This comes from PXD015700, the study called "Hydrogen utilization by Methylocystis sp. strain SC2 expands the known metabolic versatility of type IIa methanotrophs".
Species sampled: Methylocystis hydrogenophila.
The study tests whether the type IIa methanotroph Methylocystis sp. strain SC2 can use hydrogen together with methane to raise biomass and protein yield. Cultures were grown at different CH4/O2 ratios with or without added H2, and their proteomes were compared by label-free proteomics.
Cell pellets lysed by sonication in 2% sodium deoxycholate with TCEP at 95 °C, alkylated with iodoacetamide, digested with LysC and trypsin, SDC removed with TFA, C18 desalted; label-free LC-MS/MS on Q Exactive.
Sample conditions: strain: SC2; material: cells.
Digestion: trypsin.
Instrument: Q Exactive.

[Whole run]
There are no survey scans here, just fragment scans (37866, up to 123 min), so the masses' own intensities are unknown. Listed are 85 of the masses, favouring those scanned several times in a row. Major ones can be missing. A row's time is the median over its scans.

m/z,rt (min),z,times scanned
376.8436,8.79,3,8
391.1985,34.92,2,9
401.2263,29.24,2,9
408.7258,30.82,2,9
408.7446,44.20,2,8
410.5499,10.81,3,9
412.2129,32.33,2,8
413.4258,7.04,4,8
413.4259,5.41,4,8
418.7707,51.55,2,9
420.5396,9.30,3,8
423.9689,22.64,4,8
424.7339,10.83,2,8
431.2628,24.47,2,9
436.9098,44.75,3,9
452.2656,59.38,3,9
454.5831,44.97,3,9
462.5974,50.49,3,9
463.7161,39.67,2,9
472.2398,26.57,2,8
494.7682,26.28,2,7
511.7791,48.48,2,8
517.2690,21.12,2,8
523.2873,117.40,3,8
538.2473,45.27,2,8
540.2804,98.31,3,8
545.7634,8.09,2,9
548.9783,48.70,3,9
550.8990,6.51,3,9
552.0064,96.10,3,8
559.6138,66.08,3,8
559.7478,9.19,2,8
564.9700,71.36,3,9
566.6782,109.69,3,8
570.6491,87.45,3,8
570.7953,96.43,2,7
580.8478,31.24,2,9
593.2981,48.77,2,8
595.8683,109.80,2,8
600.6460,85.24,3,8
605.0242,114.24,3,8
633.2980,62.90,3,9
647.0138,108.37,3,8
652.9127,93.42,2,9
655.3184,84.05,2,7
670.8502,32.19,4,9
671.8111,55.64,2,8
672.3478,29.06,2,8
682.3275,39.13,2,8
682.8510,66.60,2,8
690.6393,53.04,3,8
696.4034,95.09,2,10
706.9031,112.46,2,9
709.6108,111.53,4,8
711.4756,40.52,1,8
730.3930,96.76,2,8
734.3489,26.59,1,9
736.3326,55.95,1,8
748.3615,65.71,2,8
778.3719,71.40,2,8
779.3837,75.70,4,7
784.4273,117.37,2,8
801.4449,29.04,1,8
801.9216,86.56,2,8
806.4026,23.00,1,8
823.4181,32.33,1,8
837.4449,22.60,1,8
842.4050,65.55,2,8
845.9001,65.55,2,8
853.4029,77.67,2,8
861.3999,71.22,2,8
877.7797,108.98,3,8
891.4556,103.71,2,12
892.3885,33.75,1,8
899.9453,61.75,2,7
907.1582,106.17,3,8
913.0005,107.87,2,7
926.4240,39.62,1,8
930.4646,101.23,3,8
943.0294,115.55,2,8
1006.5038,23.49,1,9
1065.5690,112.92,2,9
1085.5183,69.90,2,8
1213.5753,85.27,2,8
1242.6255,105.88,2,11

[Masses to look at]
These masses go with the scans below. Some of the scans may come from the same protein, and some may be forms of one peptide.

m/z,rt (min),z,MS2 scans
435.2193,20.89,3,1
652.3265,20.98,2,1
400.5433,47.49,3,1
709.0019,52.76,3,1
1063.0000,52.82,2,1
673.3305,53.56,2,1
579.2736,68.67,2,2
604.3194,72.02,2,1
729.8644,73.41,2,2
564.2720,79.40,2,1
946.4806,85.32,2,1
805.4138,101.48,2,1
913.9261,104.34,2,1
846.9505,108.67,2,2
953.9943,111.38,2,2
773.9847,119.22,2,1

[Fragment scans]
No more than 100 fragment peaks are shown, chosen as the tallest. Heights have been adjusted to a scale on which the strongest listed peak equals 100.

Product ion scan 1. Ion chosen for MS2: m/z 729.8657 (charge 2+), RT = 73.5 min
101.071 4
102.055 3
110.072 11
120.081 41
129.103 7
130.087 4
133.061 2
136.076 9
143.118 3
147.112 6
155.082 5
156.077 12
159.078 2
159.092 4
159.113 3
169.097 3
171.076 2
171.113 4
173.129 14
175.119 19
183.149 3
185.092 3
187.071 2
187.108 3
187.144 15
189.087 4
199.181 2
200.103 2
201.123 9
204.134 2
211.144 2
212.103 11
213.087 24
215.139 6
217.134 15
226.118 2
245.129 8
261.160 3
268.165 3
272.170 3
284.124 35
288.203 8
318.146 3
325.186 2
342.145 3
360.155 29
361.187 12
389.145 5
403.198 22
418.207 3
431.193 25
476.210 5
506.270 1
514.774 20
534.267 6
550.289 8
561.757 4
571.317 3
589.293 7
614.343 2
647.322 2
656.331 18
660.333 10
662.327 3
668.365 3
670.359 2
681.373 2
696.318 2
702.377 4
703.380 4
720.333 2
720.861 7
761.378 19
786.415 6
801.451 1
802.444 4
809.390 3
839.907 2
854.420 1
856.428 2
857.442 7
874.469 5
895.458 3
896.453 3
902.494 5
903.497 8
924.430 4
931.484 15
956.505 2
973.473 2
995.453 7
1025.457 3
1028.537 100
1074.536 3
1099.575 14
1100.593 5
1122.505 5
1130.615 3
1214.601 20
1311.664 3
What each peak is:
- imm F, 120.081
- GL-CO internal, 143.118
- PG internal, 155.082
- DA-CO internal, 159.078
- AP internal, 169.097
- GL internal, 171.113
- y1, 175.119
- PD-CO internal, 185.092
- DA internal, 187.071
- LT-CO internal, 187.144
- PD internal, 213.087
- LT internal, 215.139
- a2, 217.134
- APG internal, 226.118
- b2, 245.129
- PGL internal, 268.165
- PDA internal, 284.124
- b3-H2O, 342.145
- b3, 360.155
- y3, 361.187
- a4, 403.198
- b4, 431.193
- y4, 476.210
- y10++, 514.774
- y11++, 550.289
- y5, 589.293
- y13-H2O++, 647.322
- y13++, 656.331
- y6, 660.333
- parent-H2O++, 720.861
- y7, 761.378
- y8-NH3, 857.442
- y8, 874.469
- y9, 931.484
- y10, 1028.537
- y11, 1099.575
- y12, 1214.601
- y13, 1311.664
ID: FPDAPGLTALDADR (99%)
Protein: Histidinol-phosphate aminotransferase (hisC, A0ABX6EKD6, Methylocystis rosea)

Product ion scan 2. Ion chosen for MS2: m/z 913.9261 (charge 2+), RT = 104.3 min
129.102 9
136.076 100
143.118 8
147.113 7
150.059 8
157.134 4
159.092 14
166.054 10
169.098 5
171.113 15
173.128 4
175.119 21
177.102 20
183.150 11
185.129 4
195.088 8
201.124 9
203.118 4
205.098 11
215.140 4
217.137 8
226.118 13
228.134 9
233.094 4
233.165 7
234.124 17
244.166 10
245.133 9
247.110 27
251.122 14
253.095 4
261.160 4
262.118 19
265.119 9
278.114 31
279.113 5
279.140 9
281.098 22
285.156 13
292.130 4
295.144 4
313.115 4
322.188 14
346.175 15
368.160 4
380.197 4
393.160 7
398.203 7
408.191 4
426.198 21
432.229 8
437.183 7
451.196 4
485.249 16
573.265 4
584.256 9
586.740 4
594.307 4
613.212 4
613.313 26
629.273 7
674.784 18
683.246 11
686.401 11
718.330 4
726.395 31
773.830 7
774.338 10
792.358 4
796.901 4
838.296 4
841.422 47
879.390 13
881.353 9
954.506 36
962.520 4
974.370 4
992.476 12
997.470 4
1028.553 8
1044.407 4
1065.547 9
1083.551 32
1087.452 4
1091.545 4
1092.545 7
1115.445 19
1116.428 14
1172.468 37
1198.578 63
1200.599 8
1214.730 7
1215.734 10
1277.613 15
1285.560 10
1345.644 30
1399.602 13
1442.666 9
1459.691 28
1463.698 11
What each peak is:
- imm Y, 136.076
- y1, 175.119
- a2, 177.102
- b2, 205.098
- y2, 322.188
- b3, 368.160
- y3, 485.249
- y4, 613.313
- b5, 629.273
- y5, 726.395
- y6, 841.422
- y7, 954.506
- y8-H2O, 1065.547
- y8, 1083.551
- y9, 1198.578
- y10, 1345.644
- y11-NH3, 1442.666
- y11, 1459.691
ID: GFYNFDEIDIQYFR (99%)
Protein: ABC transporter substrate-binding protein (F7D13_10320, A0ABX6ER32, Methylocystis rosea)
Further peaks fit a co-eluting peptide: YTVWGEVISGMENVDK, 2+, precursor 913.93. Ions: y1 147.113, b2 265.119, y7 792.358, y8 879.390, y9 992.476, y10 1091.545, b10 1092.545, y12 1277.613

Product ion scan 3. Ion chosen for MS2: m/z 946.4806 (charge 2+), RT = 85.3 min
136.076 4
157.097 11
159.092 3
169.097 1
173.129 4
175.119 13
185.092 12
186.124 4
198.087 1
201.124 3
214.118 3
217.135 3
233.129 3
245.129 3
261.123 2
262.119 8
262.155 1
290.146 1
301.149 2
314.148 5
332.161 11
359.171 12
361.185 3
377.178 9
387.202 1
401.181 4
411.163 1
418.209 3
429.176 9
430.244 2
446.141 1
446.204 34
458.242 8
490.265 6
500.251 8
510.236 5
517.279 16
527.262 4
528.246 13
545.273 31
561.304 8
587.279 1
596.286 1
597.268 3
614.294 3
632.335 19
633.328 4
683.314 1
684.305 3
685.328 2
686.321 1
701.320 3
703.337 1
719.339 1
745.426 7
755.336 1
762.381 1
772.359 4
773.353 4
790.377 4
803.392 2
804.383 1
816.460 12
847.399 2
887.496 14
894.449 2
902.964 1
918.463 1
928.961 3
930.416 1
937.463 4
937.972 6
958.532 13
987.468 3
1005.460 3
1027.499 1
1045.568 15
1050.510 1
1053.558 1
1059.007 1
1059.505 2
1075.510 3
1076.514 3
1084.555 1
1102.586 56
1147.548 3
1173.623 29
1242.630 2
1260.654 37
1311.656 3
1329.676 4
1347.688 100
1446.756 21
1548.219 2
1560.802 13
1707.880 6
What each peak is:
- a2, 157.097
- LS-CO internal, 173.129
- y1, 175.119
- b2, 185.092
- NV-CO internal, 186.124
- LS internal, 201.124
- NV internal, 214.118
- PF-CO internal, 217.135
- PF internal, 245.129
- FN internal, 262.119
- y2, 290.146
- NVS internal, 301.149
- b3-H2O, 314.148
- b3, 332.161
- y3-H2O, 359.171
- FNV internal, 361.185
- y3, 377.178
- a4, 418.209
- b4-NH3, 429.176
- b4, 446.204
- PFNV internal, 458.242
- y4, 490.265
- a5, 517.279
- b5-H2O, 527.262
- b5-NH3, 528.246
- b5, 545.273
- y5, 561.304
- b6-H2O, 614.294
- y6, 632.335
- b7-H2O, 701.320
- b7, 719.339
- y7, 745.426
- a8, 762.381
- b8-H2O, 772.359
- b8-NH3, 773.353
- b8, 790.377
- y8, 816.460
- b9, 847.399
- y9, 887.496
- y19-NH3++, 894.449
- y19++, 902.964
- parent-NH3++, 937.972
- y10, 958.532
- b11, 1005.460
- y11, 1045.568
- y12, 1102.586
- b13, 1147.548
- y13, 1173.623
- y14, 1260.654
- y15-H2O, 1329.676
- y15, 1347.688
- y16, 1446.756
- y17, 1560.802
- y18, 1707.880
ID: SPFNVSSAGSAAAIAALSDR (99%)
Protein: Histidinol-phosphate aminotransferase (hisC, A0ABX6EKD6, Methylocystis rosea)

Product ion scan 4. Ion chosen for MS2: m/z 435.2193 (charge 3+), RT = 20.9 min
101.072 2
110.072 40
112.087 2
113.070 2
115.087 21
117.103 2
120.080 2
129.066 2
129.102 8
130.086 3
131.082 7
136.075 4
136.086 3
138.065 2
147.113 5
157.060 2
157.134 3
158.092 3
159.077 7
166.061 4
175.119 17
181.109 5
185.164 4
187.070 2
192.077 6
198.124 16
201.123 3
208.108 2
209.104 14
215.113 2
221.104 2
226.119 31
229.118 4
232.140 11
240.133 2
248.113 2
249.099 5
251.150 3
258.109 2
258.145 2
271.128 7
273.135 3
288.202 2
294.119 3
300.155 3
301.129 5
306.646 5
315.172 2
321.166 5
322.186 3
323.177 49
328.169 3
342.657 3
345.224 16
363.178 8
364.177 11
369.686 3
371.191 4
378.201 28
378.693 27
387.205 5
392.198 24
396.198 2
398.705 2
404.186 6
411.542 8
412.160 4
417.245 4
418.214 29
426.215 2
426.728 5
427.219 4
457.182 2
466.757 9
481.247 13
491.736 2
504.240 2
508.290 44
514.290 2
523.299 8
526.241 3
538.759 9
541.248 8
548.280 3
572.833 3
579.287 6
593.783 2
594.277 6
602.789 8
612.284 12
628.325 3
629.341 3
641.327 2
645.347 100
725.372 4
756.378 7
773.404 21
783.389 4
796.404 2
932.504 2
What each peak is:
- imm H, 110.072
- imm R-NH3, 112.087
- y1-NH3, 158.092
- y1, 175.119
- a2, 181.109
- b2, 209.104
- y4++, 271.128
- y5++, 306.646
- b3, 322.186
- y7++, 398.705
- y3, 404.186
- y11+++, 411.542
- y9++, 491.736
- y4, 541.248
- y10++, 548.280
- b6, 579.287
- y5-H2O, 594.277
- y5, 612.284
- y6, 725.372
- y7, 796.404
ID: AHLDAAIAHNDR (99%)
Protein: Histidinol-phosphate aminotransferase (hisC, A0ABX6EKD6, Methylocystis rosea)

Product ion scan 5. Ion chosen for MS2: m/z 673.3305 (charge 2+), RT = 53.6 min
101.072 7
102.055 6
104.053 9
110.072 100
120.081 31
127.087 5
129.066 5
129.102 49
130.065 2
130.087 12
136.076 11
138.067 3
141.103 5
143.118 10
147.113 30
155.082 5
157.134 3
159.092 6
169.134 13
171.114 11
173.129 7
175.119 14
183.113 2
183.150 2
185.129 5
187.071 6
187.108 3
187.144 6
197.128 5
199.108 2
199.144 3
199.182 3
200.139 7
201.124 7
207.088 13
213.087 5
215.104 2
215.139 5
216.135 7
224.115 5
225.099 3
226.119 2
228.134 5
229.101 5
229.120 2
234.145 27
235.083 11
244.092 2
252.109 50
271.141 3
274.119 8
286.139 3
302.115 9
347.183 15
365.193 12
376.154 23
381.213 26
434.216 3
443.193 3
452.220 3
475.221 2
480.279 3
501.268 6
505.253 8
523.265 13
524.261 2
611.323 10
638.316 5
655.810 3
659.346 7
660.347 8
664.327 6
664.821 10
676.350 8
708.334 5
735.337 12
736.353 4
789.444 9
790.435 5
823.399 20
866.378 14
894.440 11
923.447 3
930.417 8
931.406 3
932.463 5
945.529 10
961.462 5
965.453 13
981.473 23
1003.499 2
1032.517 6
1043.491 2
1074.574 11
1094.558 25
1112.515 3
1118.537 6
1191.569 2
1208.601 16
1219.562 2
What each peak is:
- imm M, 104.053
- imm H, 110.072
- imm F, 120.081
- y1-H2O, 129.102
- y1-NH3, 130.087
- y1, 147.113
- LS-CO internal, 173.129
- LS-H2O internal, 183.113
- NL-CO internal, 200.139
- LS internal, 201.124
- PD internal, 213.087
- y2-H2O, 216.135
- a2, 224.115
- NL internal, 228.134
- y2, 234.145
- b2-NH3, 235.083
- b2, 252.109
- b3-H2O, 347.183
- b3, 365.193
- y3, 381.213
- b4-H2O, 434.216
- PDMV internal, 443.193
- b4, 452.220
- y4, 480.279
- b5-H2O, 505.253
- b5, 523.265
- y5, 611.323
- parent-H2O++, 664.327
- parent-NH3++, 664.821
- y6-H2O, 708.334
- b7, 735.337
- y7, 823.399
- b8, 866.378
- y8, 894.440
- b9, 965.453
- y9, 981.473
- y10, 1094.558
- b10, 1112.515
- y11-NH3, 1191.569
- y11, 1208.601
ID: HNLSAPDMVFSK (99%)
Protein: Twin-arginine translocation signal domain-containing protein (EHO51_14870, A0A3G8MBX6, Methylocystis rosea)

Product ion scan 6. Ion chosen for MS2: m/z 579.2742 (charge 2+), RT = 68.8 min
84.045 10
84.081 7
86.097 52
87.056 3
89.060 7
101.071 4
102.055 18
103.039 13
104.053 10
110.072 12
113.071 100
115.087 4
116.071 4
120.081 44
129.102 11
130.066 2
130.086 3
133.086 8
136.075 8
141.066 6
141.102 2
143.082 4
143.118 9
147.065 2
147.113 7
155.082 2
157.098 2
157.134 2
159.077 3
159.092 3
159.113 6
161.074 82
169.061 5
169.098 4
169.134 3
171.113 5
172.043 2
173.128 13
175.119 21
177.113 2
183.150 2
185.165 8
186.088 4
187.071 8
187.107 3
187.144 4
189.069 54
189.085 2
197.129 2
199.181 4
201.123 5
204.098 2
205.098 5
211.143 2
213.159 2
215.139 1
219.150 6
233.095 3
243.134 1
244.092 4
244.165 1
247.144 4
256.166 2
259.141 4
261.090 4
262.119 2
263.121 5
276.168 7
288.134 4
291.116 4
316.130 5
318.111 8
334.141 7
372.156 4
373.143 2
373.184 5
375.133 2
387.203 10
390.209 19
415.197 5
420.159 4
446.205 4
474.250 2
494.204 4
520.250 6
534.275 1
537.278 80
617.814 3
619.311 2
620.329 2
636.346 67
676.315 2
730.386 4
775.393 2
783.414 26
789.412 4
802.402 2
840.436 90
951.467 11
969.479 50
What each peak is:
- imm E-H2O, 84.045
- imm N, 87.056
- imm E, 102.055
- imm M, 104.053
- imm F, 120.081
- EG-CO internal, 159.077
- a2, 161.074
- EG-H2O internal, 169.061
- y1, 175.119
- EG internal, 187.071
- b2, 189.069
- GF internal, 205.098
- FV-CO internal, 219.150
- ME-CO internal, 233.095
- FV internal, 247.144
- y2-NH3, 259.141
- ME internal, 261.090
- FN internal, 262.119
- y2, 276.168
- EGF-H2O internal, 316.130
- b3, 318.111
- EGF internal, 334.141
- y3-NH3, 373.184
- b4, 375.133
- y3, 390.209
- y4-NH3, 520.250
- y4, 537.278
- y5, 636.346
- y6, 783.414
- y7, 840.436
- y8-H2O, 951.467
- y8, 969.479
ID: GMEGFVFNTR (99%)
Protein: ABC transporter substrate-binding protein (F7D13_10320, A0ABX6ER32, Methylocystis rosea)

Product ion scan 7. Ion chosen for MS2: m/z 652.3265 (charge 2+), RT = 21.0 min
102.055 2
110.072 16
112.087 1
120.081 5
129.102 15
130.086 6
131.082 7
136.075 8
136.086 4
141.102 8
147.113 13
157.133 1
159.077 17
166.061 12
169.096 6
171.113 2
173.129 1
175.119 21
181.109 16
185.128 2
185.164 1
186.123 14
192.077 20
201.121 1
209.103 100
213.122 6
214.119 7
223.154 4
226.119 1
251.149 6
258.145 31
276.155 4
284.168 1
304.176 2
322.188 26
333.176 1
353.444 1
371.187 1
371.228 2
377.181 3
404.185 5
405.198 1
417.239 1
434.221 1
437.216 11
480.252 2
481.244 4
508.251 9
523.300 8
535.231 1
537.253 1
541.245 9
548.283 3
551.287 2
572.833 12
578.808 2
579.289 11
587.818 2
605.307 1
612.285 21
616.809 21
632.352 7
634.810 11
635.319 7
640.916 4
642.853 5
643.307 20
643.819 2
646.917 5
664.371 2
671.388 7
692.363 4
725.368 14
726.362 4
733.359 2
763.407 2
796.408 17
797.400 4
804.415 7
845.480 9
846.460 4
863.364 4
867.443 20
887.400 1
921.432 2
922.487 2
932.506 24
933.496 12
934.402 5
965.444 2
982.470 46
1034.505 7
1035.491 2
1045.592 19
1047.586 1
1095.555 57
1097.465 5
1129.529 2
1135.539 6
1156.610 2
Same neutral mass as scan 4, in a different charge state and at about the same time. Shared peaks include scan 4's b6, y1, y3, y4, y5, y6, y7 and y10++.
What each peak is:
- imm H, 110.072
- imm R-NH3, 112.087
- AI-CO internal, 157.133
- y1, 175.119
- a2, 181.109
- AI internal, 185.128
- b2, 209.103
- HL-CO internal, 223.154
- HL internal, 251.149
- b3-H2O, 304.176
- b3, 322.188
- y3, 404.185
- y8++, 434.221
- b4, 437.216
- b5, 508.251
- y4, 541.245
- y10++, 548.283
- b6, 579.289
- y5, 612.285
- y11++, 616.809
- parent-NH3++, 643.819
- y6, 725.368
- b8, 763.407
- y7, 796.408
- y8, 867.443
- y9-NH3, 965.444
- y9, 982.470
- y10, 1095.555
- b11, 1129.529
ID: AHLDAAIAHNDR (99%)
Protein: Histidinol-phosphate aminotransferase (hisC, A0ABX6EKD6, Methylocystis rosea)

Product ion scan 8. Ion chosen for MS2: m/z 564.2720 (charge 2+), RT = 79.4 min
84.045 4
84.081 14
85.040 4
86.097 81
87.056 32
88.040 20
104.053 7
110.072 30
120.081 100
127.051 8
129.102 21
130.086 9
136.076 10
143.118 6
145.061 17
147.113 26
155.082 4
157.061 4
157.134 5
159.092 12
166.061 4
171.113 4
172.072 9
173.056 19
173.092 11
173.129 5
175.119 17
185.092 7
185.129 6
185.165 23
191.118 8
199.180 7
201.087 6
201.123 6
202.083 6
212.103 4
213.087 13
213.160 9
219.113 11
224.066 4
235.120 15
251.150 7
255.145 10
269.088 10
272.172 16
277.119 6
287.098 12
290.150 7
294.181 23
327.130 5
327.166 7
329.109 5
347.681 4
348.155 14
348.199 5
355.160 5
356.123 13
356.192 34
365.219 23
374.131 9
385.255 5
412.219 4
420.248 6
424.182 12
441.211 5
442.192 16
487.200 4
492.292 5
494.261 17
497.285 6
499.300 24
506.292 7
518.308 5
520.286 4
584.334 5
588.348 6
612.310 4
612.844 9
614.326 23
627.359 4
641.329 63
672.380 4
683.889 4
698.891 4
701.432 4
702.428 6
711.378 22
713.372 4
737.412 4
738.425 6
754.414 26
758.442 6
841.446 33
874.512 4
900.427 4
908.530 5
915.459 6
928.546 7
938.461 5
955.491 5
What each peak is:
- imm E-H2O, 84.045
- imm K-NH3, 84.081
- imm L/I, 86.097
- imm N, 87.056
- a1, 88.040
- imm F, 120.081
- y1-H2O, 129.102
- y1-NH3, 130.086
- a2, 145.061
- y1, 147.113
- GN internal, 172.072
- b2, 173.056
- EA-CO internal, 173.092
- SL-CO internal, 173.129
- AF-CO internal, 191.118
- EA internal, 201.087
- SL internal, 201.123
- NS internal, 202.083
- AF internal, 219.113
- b3-H2O, 269.088
- FE internal, 277.119
- b3, 287.098
- y2, 294.181
- FEA internal, 348.155
- b4-H2O, 356.123
- y3, 365.219
- b4, 374.131
- y7-H2O++, 412.219
- y4, 494.261
- y5, 641.329
- y6, 754.414
- y7, 841.446
- y8-NH3, 938.461
- y8, 955.491
ID: DGNSLFEAFK (99%)
Protein: ABC transporter substrate-binding protein (F7D13_10320, A0ABX6ER32, Methylocystis rosea)

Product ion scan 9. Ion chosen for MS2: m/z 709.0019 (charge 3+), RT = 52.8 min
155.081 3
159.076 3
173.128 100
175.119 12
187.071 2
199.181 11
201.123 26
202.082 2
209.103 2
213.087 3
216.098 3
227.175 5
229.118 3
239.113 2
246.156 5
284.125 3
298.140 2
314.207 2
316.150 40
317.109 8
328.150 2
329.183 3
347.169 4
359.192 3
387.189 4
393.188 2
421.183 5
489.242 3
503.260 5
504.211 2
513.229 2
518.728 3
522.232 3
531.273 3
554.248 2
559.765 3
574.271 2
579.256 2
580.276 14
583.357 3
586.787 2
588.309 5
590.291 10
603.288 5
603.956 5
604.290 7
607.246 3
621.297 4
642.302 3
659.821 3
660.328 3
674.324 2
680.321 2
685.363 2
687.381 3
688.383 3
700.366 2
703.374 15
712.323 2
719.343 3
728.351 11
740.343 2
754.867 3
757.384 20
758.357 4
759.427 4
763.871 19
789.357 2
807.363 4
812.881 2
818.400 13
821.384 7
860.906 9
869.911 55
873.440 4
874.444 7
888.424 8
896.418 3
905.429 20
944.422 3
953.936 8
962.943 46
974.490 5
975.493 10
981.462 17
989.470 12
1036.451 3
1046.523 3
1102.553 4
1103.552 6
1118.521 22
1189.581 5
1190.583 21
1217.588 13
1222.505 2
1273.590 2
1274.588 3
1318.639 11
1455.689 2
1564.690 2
What each peak is:
- DA-CO internal, 159.076
- a2, 173.128
- y1, 175.119
- DA internal, 187.071
- b2, 201.123
- AH internal, 209.103
- PD internal, 213.087
- ID internal, 229.118
- HT internal, 239.113
- DAP internal, 284.125
- b3-H2O, 298.140
- b3, 316.150
- y3, 347.169
- a4, 359.192
- b4, 387.189
- PDAH internal, 421.183
- y5, 503.260
- PDAHT internal, 522.232
- y10++, 559.765
- y6, 590.291
- y17+++, 603.956
- y17+++ isotope, 604.290
- PDAHTV internal, 621.297
- y18+++, 642.302
- y12++, 659.821
- y12++ isotope, 660.328
- y7-H2O, 685.363
- y7, 703.374
- y13-H2O++, 719.343
- y13++, 728.351
- y14-H2O++, 754.867
- y14++, 763.871
- b8-H2O, 789.357
- b8, 807.363
- y8, 818.400
- y15++, 821.384
- y16-H2O++, 860.906
- y16++, 869.911
- y17-H2O++, 896.418
- y17++, 905.429
- y18-H2O++, 953.936
- y18++, 962.943
- y9, 981.462
- b10-H2O, 989.470
- y10, 1118.521
- y11, 1217.588
- y12, 1318.639
- y13, 1455.689
ID: SIDAPDAHTVHYDLSGVGDR (99%)
Protein: ABC transporter substrate-binding protein (F7D13_10320, A0ABX6ER32, Methylocystis rosea)

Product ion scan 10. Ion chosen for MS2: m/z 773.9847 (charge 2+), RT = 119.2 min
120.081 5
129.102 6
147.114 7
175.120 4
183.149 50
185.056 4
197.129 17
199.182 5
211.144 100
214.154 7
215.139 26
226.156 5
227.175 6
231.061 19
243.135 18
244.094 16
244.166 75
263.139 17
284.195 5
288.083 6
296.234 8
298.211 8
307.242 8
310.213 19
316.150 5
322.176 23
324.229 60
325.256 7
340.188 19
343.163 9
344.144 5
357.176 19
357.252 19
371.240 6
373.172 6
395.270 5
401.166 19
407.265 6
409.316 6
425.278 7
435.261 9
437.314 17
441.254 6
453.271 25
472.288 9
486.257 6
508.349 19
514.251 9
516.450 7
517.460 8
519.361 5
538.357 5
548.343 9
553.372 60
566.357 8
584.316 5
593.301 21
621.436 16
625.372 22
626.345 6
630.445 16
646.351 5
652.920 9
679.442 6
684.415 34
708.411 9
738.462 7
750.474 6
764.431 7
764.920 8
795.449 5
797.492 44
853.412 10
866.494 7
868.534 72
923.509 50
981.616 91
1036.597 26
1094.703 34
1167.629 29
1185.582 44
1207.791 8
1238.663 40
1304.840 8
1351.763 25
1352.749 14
What each peak is:
- y1-H2O, 129.102
- y1, 147.114
- a2, 215.139
- y2-H2O, 226.156
- b2, 243.135
- y2, 244.166
- ILA internal, 298.211
- PVL internal, 310.213
- b3-H2O, 322.176
- LPL internal, 324.229
- b3, 340.188
- y3, 357.252
- PVLP internal, 407.265
- a4, 425.278
- b4-H2O, 435.261
- LPLI internal, 437.314
- IMPV internal, 441.254
- b4, 453.271
- PLILA internal, 508.349
- a5, 538.357
- b5-H2O, 548.343
- y5, 553.372
- b5, 566.357
- PLILAI internal, 621.436
- y12++, 652.920
- b6, 679.442
- y6, 684.415
- b7, 750.474
- y7, 797.492
- y8, 868.534
- y9, 981.616
- y10, 1094.703
- y11, 1207.791
- y12, 1304.840
ID: ELPLILAIMPVLPK (99%)
Protein: ABC transporter substrate-binding protein (F7D13_10320, A0ABX6ER32, Methylocystis rosea)
Further peaks fit a co-eluting peptide: NDLGLVDQIIAMLGASHVTPVR, 3+, precursor 773.75. Ions: y1 175.120, b3 343.163, y3 371.240, y4 472.288, y7 795.449, y9 923.509, y10 1036.597, y11 1167.629, y12 1238.663, y13 1351.763

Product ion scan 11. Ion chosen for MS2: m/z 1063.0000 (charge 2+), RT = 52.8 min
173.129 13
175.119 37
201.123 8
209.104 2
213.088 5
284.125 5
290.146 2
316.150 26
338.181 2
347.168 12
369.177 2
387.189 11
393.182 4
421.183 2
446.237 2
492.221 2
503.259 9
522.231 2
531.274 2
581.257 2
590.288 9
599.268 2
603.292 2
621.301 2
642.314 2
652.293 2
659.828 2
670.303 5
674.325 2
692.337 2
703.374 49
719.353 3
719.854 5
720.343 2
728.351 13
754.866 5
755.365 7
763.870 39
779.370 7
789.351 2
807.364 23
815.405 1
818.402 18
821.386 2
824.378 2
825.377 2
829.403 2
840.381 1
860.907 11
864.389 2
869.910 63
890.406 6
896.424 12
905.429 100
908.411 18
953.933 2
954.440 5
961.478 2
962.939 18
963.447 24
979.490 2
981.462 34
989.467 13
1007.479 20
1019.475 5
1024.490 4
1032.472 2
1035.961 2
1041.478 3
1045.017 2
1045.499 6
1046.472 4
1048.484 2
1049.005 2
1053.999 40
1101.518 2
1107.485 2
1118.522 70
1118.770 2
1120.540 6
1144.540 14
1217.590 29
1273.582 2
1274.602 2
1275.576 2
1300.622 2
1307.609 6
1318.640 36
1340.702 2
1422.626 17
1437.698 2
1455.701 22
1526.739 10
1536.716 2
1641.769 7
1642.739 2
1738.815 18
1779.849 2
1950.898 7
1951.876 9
Same neutral mass as scan 9, in a different charge state and at about the same time. Recurring here: scan 9's y12++, y13, y13++, y14++, y15++, y16++, y17++ and y18++.
What each peak is:
- a2, 173.129
- y1, 175.119
- b2, 201.123
- AH internal, 209.104
- PD internal, 213.088
- DAP internal, 284.125
- y2, 290.146
- b3, 316.150
- HTV internal, 338.181
- y3, 347.168
- b4-H2O, 369.177
- b4, 387.189
- PDAH internal, 421.183
- y4, 446.237
- y5, 503.259
- PDAHT internal, 522.231
- b6-H2O, 581.257
- y6, 590.288
- b6, 599.268
- PDAHTV internal, 621.301
- a7, 642.314
- b7-H2O, 652.293
- y12++, 659.828
- b7, 670.303
- y7, 703.374
- y13-H2O++, 719.353
- y13++, 728.351
- y14-H2O++, 754.866
- y14-NH3++, 755.365
- y14++, 763.870
- a8, 779.370
- b8-H2O, 789.351
- b8, 807.364
- y8, 818.402
- y15++, 821.386
- b16++, 840.381
- y16-H2O++, 860.907
- y16++, 869.910
- b9-H2O, 890.406
- y17-H2O++, 896.424
- y17++, 905.429
- b9, 908.411
- y18-H2O++, 953.933
- y18-NH3++, 954.440
- y18++, 962.939
- y9-H2O, 963.447
- a10, 979.490
- y9, 981.462
- b10-H2O, 989.467
- b10, 1007.479
- y19++, 1019.475
- parent-H2O++, 1053.999
- y10, 1118.522
- b11, 1144.540
- y11, 1217.590
- y12-H2O, 1300.622
- b12, 1307.609
- y12, 1318.640
- b13, 1422.626
- y13-H2O, 1437.698
- y13, 1455.701
- y14, 1526.739
- y15, 1641.769
- y16, 1738.815
- b19, 1950.898
ID: SIDAPDAHTVHYDLSGVGDR (99%)
Protein: ABC transporter substrate-binding protein (F7D13_10320, A0ABX6ER32, Methylocystis rosea)

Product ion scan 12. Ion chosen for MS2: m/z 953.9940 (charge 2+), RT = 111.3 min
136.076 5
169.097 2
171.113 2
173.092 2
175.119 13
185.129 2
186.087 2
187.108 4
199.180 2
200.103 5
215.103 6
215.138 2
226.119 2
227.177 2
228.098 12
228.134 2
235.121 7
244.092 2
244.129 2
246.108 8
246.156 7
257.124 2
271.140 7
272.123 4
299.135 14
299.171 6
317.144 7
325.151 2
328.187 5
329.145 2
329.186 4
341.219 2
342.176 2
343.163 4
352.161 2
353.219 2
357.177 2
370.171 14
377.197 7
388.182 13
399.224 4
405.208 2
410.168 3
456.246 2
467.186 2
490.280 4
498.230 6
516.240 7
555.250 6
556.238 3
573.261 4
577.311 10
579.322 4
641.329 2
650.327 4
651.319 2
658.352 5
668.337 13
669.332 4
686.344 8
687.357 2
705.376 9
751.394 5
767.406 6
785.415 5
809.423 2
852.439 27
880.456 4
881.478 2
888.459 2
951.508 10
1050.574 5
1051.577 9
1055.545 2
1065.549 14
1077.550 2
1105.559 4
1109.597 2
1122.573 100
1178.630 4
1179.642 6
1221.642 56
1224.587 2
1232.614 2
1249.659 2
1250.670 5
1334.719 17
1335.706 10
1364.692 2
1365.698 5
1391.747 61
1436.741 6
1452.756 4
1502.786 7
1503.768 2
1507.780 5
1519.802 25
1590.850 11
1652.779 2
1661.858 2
What each peak is: none
ID: no peptide assigned

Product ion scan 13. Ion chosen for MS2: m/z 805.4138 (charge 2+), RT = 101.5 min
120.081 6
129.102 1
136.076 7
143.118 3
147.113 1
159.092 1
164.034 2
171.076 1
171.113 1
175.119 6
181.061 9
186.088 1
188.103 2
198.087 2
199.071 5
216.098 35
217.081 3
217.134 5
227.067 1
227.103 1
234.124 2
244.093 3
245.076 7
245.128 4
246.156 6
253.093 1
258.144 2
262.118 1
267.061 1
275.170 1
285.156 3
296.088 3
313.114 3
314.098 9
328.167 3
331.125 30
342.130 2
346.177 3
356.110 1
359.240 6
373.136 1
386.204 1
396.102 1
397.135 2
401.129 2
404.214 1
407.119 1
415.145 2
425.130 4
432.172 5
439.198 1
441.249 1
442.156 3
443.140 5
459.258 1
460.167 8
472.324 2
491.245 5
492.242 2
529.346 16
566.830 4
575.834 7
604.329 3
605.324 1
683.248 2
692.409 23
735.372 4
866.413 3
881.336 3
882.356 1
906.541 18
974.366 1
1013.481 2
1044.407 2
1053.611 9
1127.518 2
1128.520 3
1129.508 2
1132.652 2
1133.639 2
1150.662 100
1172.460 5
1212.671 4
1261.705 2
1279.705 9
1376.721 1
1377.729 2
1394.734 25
What each peak is:
- imm F, 120.081
- imm Y, 136.076
- GL-CO internal, 143.118
- GL internal, 171.113
- y1, 175.119
- a2, 188.103
- b2-H2O, 198.087
- b2-NH3, 199.071
- b2, 216.098
- DE-CO internal, 217.081
- PF-CO internal, 217.134
- DE-H2O internal, 227.067
- EP internal, 227.103
- QD internal, 244.093
- DE internal, 245.076
- PF internal, 245.128
- y2, 246.156
- b3-H2O, 313.114
- b3-NH3, 314.098
- PFT-H2O internal, 328.167
- b3, 331.125
- DEP internal, 342.130
- PFT internal, 346.177
- y3, 359.240
- QDE internal, 373.136
- a4, 432.172
- b4-H2O, 442.156
- b4-NH3, 443.140
- PFTL internal, 459.258
- b4, 460.167
- y4, 472.324
- y5, 529.346
- y10-H2O++, 566.830
- y10++, 575.834
- y6, 692.409
- y8, 906.541
- y9, 1053.611
- y10-H2O, 1132.652
- y10-NH3, 1133.639
- y10, 1150.662
- y11-H2O, 1261.705
- y11, 1279.705
- y12-H2O, 1376.721
- y12-H2O isotope, 1377.729
- y12, 1394.734
ID: SQDEPFTLYGLIAR (99%)
Protein: ABC transporter substrate-binding protein (F7D13_10320, A0ABX6ER32, Methylocystis rosea)
Further peaks fit a co-eluting peptide: TPHDEWDYAGINFMMLSEQK, 3+, precursor 804.69. Ions: y1 147.113, y2 275.170, y3 404.214, y4 491.245, y5 604.329, y6 735.372, y7 866.413, y8 1013.481, b8 1044.407, y9 1127.518, b10 1172.460

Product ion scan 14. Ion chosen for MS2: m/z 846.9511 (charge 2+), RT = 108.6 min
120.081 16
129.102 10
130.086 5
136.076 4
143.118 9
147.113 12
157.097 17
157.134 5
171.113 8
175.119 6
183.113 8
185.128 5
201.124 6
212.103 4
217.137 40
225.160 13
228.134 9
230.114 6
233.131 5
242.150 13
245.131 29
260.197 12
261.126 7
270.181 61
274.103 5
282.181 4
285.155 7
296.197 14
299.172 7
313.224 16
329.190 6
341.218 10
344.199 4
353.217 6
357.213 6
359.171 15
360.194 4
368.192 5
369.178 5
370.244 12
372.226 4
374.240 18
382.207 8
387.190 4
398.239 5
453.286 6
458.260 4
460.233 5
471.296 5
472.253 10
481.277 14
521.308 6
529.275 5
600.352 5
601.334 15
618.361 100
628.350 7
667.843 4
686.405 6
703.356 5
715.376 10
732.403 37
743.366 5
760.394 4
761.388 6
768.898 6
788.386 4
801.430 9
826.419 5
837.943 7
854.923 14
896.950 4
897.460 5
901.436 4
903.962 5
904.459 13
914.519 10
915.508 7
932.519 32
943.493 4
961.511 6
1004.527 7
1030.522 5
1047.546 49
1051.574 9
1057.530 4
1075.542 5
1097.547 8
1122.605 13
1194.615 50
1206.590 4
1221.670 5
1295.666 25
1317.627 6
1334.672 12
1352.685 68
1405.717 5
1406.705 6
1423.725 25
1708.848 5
What each peak is:
- imm F, 120.081
- a2, 129.102
- y1-NH3, 130.086
- GL-CO internal, 143.118
- y1, 147.113
- b2, 157.097
- LA-CO internal, 157.134
- GL internal, 171.113
- SL-H2O internal, 183.113
- LA internal, 185.128
- SL internal, 201.124
- NP internal, 212.103
- LN internal, 228.134
- AGT internal, 230.114
- GLA internal, 242.150
- y2, 260.197
- b3, 270.181
- GLAG internal, 299.172
- a4, 313.224
- b4, 341.218
- y3-NH3, 357.213
- NPF internal, 359.171
- a5, 370.244
- y3, 374.240
- b5, 398.239
- LNPF internal, 472.253
- b6-H2O, 481.277
- y4, 521.308
- y5-NH3, 601.334
- y5, 618.361
- b7-H2O, 628.350
- y12-H2O++, 667.843
- y13-H2O++, 703.356
- y6-NH3, 715.376
- y6, 732.403
- b8-H2O, 743.366
- y14-NH3++, 760.394
- b8, 761.388
- parent-H2O++, 837.943
- y8, 932.519
- b10-H2O, 943.493
- y9-NH3, 1030.522
- y9, 1047.546
- b11-H2O, 1057.530
- b11, 1075.542
- y10, 1194.615
- y11, 1295.666
- y12-H2O, 1334.672
- y12, 1352.685
- y13-H2O, 1405.717
- y13-NH3, 1406.705
- y13, 1423.725
ID: VGLAGTFDSLNPFNLK (99%)
Protein: ABC transporter substrate-binding protein (F7D13_10320, A0ABX6ER32, Methylocystis rosea)

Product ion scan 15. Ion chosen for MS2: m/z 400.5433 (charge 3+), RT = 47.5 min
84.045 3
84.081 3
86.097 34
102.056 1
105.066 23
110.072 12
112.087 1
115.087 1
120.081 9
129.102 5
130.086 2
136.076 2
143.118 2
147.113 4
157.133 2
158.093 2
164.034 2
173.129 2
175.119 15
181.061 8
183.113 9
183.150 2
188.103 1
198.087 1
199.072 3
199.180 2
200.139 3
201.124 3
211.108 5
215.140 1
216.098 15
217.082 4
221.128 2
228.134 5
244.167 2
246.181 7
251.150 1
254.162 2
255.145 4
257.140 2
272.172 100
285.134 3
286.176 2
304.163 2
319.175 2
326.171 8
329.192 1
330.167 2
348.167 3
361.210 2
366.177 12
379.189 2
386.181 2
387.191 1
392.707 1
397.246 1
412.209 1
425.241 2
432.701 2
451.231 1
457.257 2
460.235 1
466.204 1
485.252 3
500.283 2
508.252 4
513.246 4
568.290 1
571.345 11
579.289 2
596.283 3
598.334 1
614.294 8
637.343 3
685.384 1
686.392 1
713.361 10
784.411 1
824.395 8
What each peak is:
- imm Q-NH3, 84.045
- imm L/I, 86.097
- imm H, 110.072
- imm R-NH3, 112.087
- imm F, 120.081
- y1-NH3, 158.093
- VT-CO internal, 173.129
- y1, 175.119
- VT-H2O internal, 183.113
- a2, 188.103
- b2-H2O, 198.087
- b2-NH3, 199.072
- QV-CO internal, 200.139
- VT internal, 201.124
- b2, 216.098
- QV internal, 228.134
- HL internal, 251.150
- y2-H2O, 254.162
- y2-NH3, 255.145
- FH-CO internal, 257.140
- y2, 272.172
- FH internal, 285.134
- y5++, 319.175
- LDP internal, 326.171
- HLD internal, 366.177
- TFH internal, 386.181
- y6++, 392.707
- VTFH internal, 485.252
- y4, 500.283
- FHLD internal, 513.246
- y5, 637.343
- y6, 784.411
ID: SQVTFHLDPR (99%)
Protein: ABC transporter substrate-binding protein (F7D13_10320, A0ABX6ER32, Methylocystis rosea)

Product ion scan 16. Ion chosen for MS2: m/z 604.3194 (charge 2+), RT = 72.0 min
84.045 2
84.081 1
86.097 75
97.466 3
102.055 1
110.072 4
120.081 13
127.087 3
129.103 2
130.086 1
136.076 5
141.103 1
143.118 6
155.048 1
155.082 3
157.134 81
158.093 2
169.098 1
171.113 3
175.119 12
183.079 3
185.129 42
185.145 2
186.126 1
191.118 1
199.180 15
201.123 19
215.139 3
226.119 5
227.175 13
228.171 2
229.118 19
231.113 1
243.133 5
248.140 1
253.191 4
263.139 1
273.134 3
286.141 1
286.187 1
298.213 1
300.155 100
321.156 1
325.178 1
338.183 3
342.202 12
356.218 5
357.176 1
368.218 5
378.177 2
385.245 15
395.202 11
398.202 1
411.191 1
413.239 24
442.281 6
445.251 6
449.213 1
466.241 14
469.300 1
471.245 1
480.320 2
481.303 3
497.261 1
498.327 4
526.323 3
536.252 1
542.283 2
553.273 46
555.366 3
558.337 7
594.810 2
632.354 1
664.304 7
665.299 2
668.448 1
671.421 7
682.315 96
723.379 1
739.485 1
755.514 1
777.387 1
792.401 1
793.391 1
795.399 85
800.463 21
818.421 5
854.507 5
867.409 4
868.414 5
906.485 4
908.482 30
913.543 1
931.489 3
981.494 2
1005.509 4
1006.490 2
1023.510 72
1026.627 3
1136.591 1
What each peak is:
- imm E-H2O, 84.045
- imm L/I, 86.097
- imm E, 102.055
- imm Y, 136.076
- a2, 157.134
- y1-NH3, 158.093
- y1, 175.119
- b2, 185.129
- LL-CO internal, 199.180
- LD-CO internal, 201.123
- LE-CO internal, 215.139
- LL internal, 227.175
- LD internal, 229.118
- LE internal, 243.133
- b3, 300.155
- y2-NH3, 321.156
- y2, 338.183
- LDL internal, 342.202
- LLE internal, 356.218
- y3-NH3, 378.177
- a4, 385.245
- y3, 395.202
- y7++, 398.202
- b4, 413.239
- y4-NH3, 449.213
- y4, 466.241
- DLLE internal, 471.245
- a5, 498.327
- b5, 526.323
- y5, 553.273
- y6-H2O, 664.304
- y6, 682.315
- y7-H2O, 777.387
- y7, 795.399
- y8, 908.482
- y9-H2O, 1005.509
- y9-NH3, 1006.490
- y9, 1023.510
- y10, 1136.591
ID: ALDLLESAGYR (99%)
Protein: ABC transporter substrate-binding protein (F7D13_10320, A0ABX6ER32, Methylocystis rosea)

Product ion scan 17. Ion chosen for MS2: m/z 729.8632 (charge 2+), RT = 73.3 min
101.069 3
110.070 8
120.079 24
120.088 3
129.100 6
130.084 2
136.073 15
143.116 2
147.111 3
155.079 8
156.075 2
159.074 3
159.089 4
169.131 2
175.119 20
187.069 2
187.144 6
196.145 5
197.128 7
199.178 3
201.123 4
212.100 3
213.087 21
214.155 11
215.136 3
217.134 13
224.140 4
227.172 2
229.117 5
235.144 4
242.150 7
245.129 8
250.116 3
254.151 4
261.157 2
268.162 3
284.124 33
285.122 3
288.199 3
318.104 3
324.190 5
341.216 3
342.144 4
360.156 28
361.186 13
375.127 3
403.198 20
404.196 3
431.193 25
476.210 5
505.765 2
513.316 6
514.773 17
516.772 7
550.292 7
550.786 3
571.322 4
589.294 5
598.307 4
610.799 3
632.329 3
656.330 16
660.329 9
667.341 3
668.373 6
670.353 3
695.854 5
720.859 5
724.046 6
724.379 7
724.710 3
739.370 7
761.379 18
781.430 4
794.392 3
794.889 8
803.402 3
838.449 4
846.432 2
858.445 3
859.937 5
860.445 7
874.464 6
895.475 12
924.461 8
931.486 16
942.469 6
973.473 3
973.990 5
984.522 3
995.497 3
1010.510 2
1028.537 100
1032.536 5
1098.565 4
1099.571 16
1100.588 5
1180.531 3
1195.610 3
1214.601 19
Same precursor as scan 1 and at about the same time. The peaks in common include that scan's y8, y9, y10, y10++, y11, y11++, y12 and y13++.
What each peak is:
- imm F, 120.079
- y1, 175.119
- LD-CO internal, 201.123
- PD internal, 213.087
- a2, 217.134
- LD internal, 229.117
- b2, 245.129
- PDA internal, 284.124
- b3-H2O, 342.144
- b3, 360.156
- y3, 361.186
- a4, 403.198
- b4, 431.193
- y4, 476.210
- y10-H2O++, 505.765
- y10++, 514.773
- y11++, 550.292
- y5, 589.294
- y13++, 656.330
- y6, 660.329
- parent-H2O++, 720.859
- y7, 761.379
- y8, 874.464
- y9, 931.486
- y10, 1028.537
- y11, 1099.571
- y12, 1214.601
ID: FPDAPGLTALDADR (99%)
Protein: Histidinol-phosphate aminotransferase (hisC, A0ABX6EKD6, Methylocystis rosea)

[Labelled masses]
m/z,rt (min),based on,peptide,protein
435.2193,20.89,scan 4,AHLDAAIAHNDR,hisC
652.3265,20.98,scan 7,AHLDAAIAHNDR,hisC
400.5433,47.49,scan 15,SQVTFHLDPR,ABC transporter substrate-binding protein (A0ABX6ER32)
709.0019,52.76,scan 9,SIDAPDAHTVHYDLSGVGDR,ABC transporter substrate-binding protein (A0ABX6ER32)
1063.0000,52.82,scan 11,SIDAPDAHTVHYDLSGVGDR,ABC transporter substrate-binding protein (A0ABX6ER32)
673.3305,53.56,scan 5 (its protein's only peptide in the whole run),HNLSAPDMVFSK,Twin-arginine translocation signal domain-containing protein (A0A3G8MBX6) (rests on one peptide)
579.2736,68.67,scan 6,GMEGFVFNTR,ABC transporter substrate-binding protein (A0ABX6ER32)
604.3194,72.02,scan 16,ALDLLESAGYR,ABC transporter substrate-binding protein (A0ABX6ER32)
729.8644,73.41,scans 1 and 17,FPDAPGLTALDADR,hisC
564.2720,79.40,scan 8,DGNSLFEAFK,ABC transporter substrate-binding protein (A0ABX6ER32)
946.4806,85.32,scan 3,SPFNVSSAGSAAAIAALSDR,hisC
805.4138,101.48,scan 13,SQDEPFTLYGLIAR,ABC transporter substrate-binding protein (A0ABX6ER32)
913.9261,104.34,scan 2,GFYNFDEIDIQYFR,ABC transporter substrate-binding protein (A0ABX6ER32)
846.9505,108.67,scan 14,VGLAGTFDSLNPFNLK,ABC transporter substrate-binding protein (A0ABX6ER32)
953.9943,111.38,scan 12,unassigned,-
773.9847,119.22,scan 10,ELPLILAIMPVLPK,ABC transporter substrate-binding protein (A0ABX6ER32)

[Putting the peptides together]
- Scans 1, 3, 4, 7 and 17: 3 peptides of Histidinol-phosphate aminotransferase (hisC, A0ABX6EKD6, Methylocystis rosea). These scans cover residues 247-278 and 306-319 of its 376 residues.
- Scans 2, 6, 8, 9, 10, 11, 13, 14, 15 and 16: 9 peptides of ABC transporter substrate-binding protein (F7D13_10320, A0ABX6ER32, Methylocystis rosea). These scans cover residues 68-83, 103-116, 125-134, 172-205, 256-279, 320-329 and 421-431 of its 609 residues.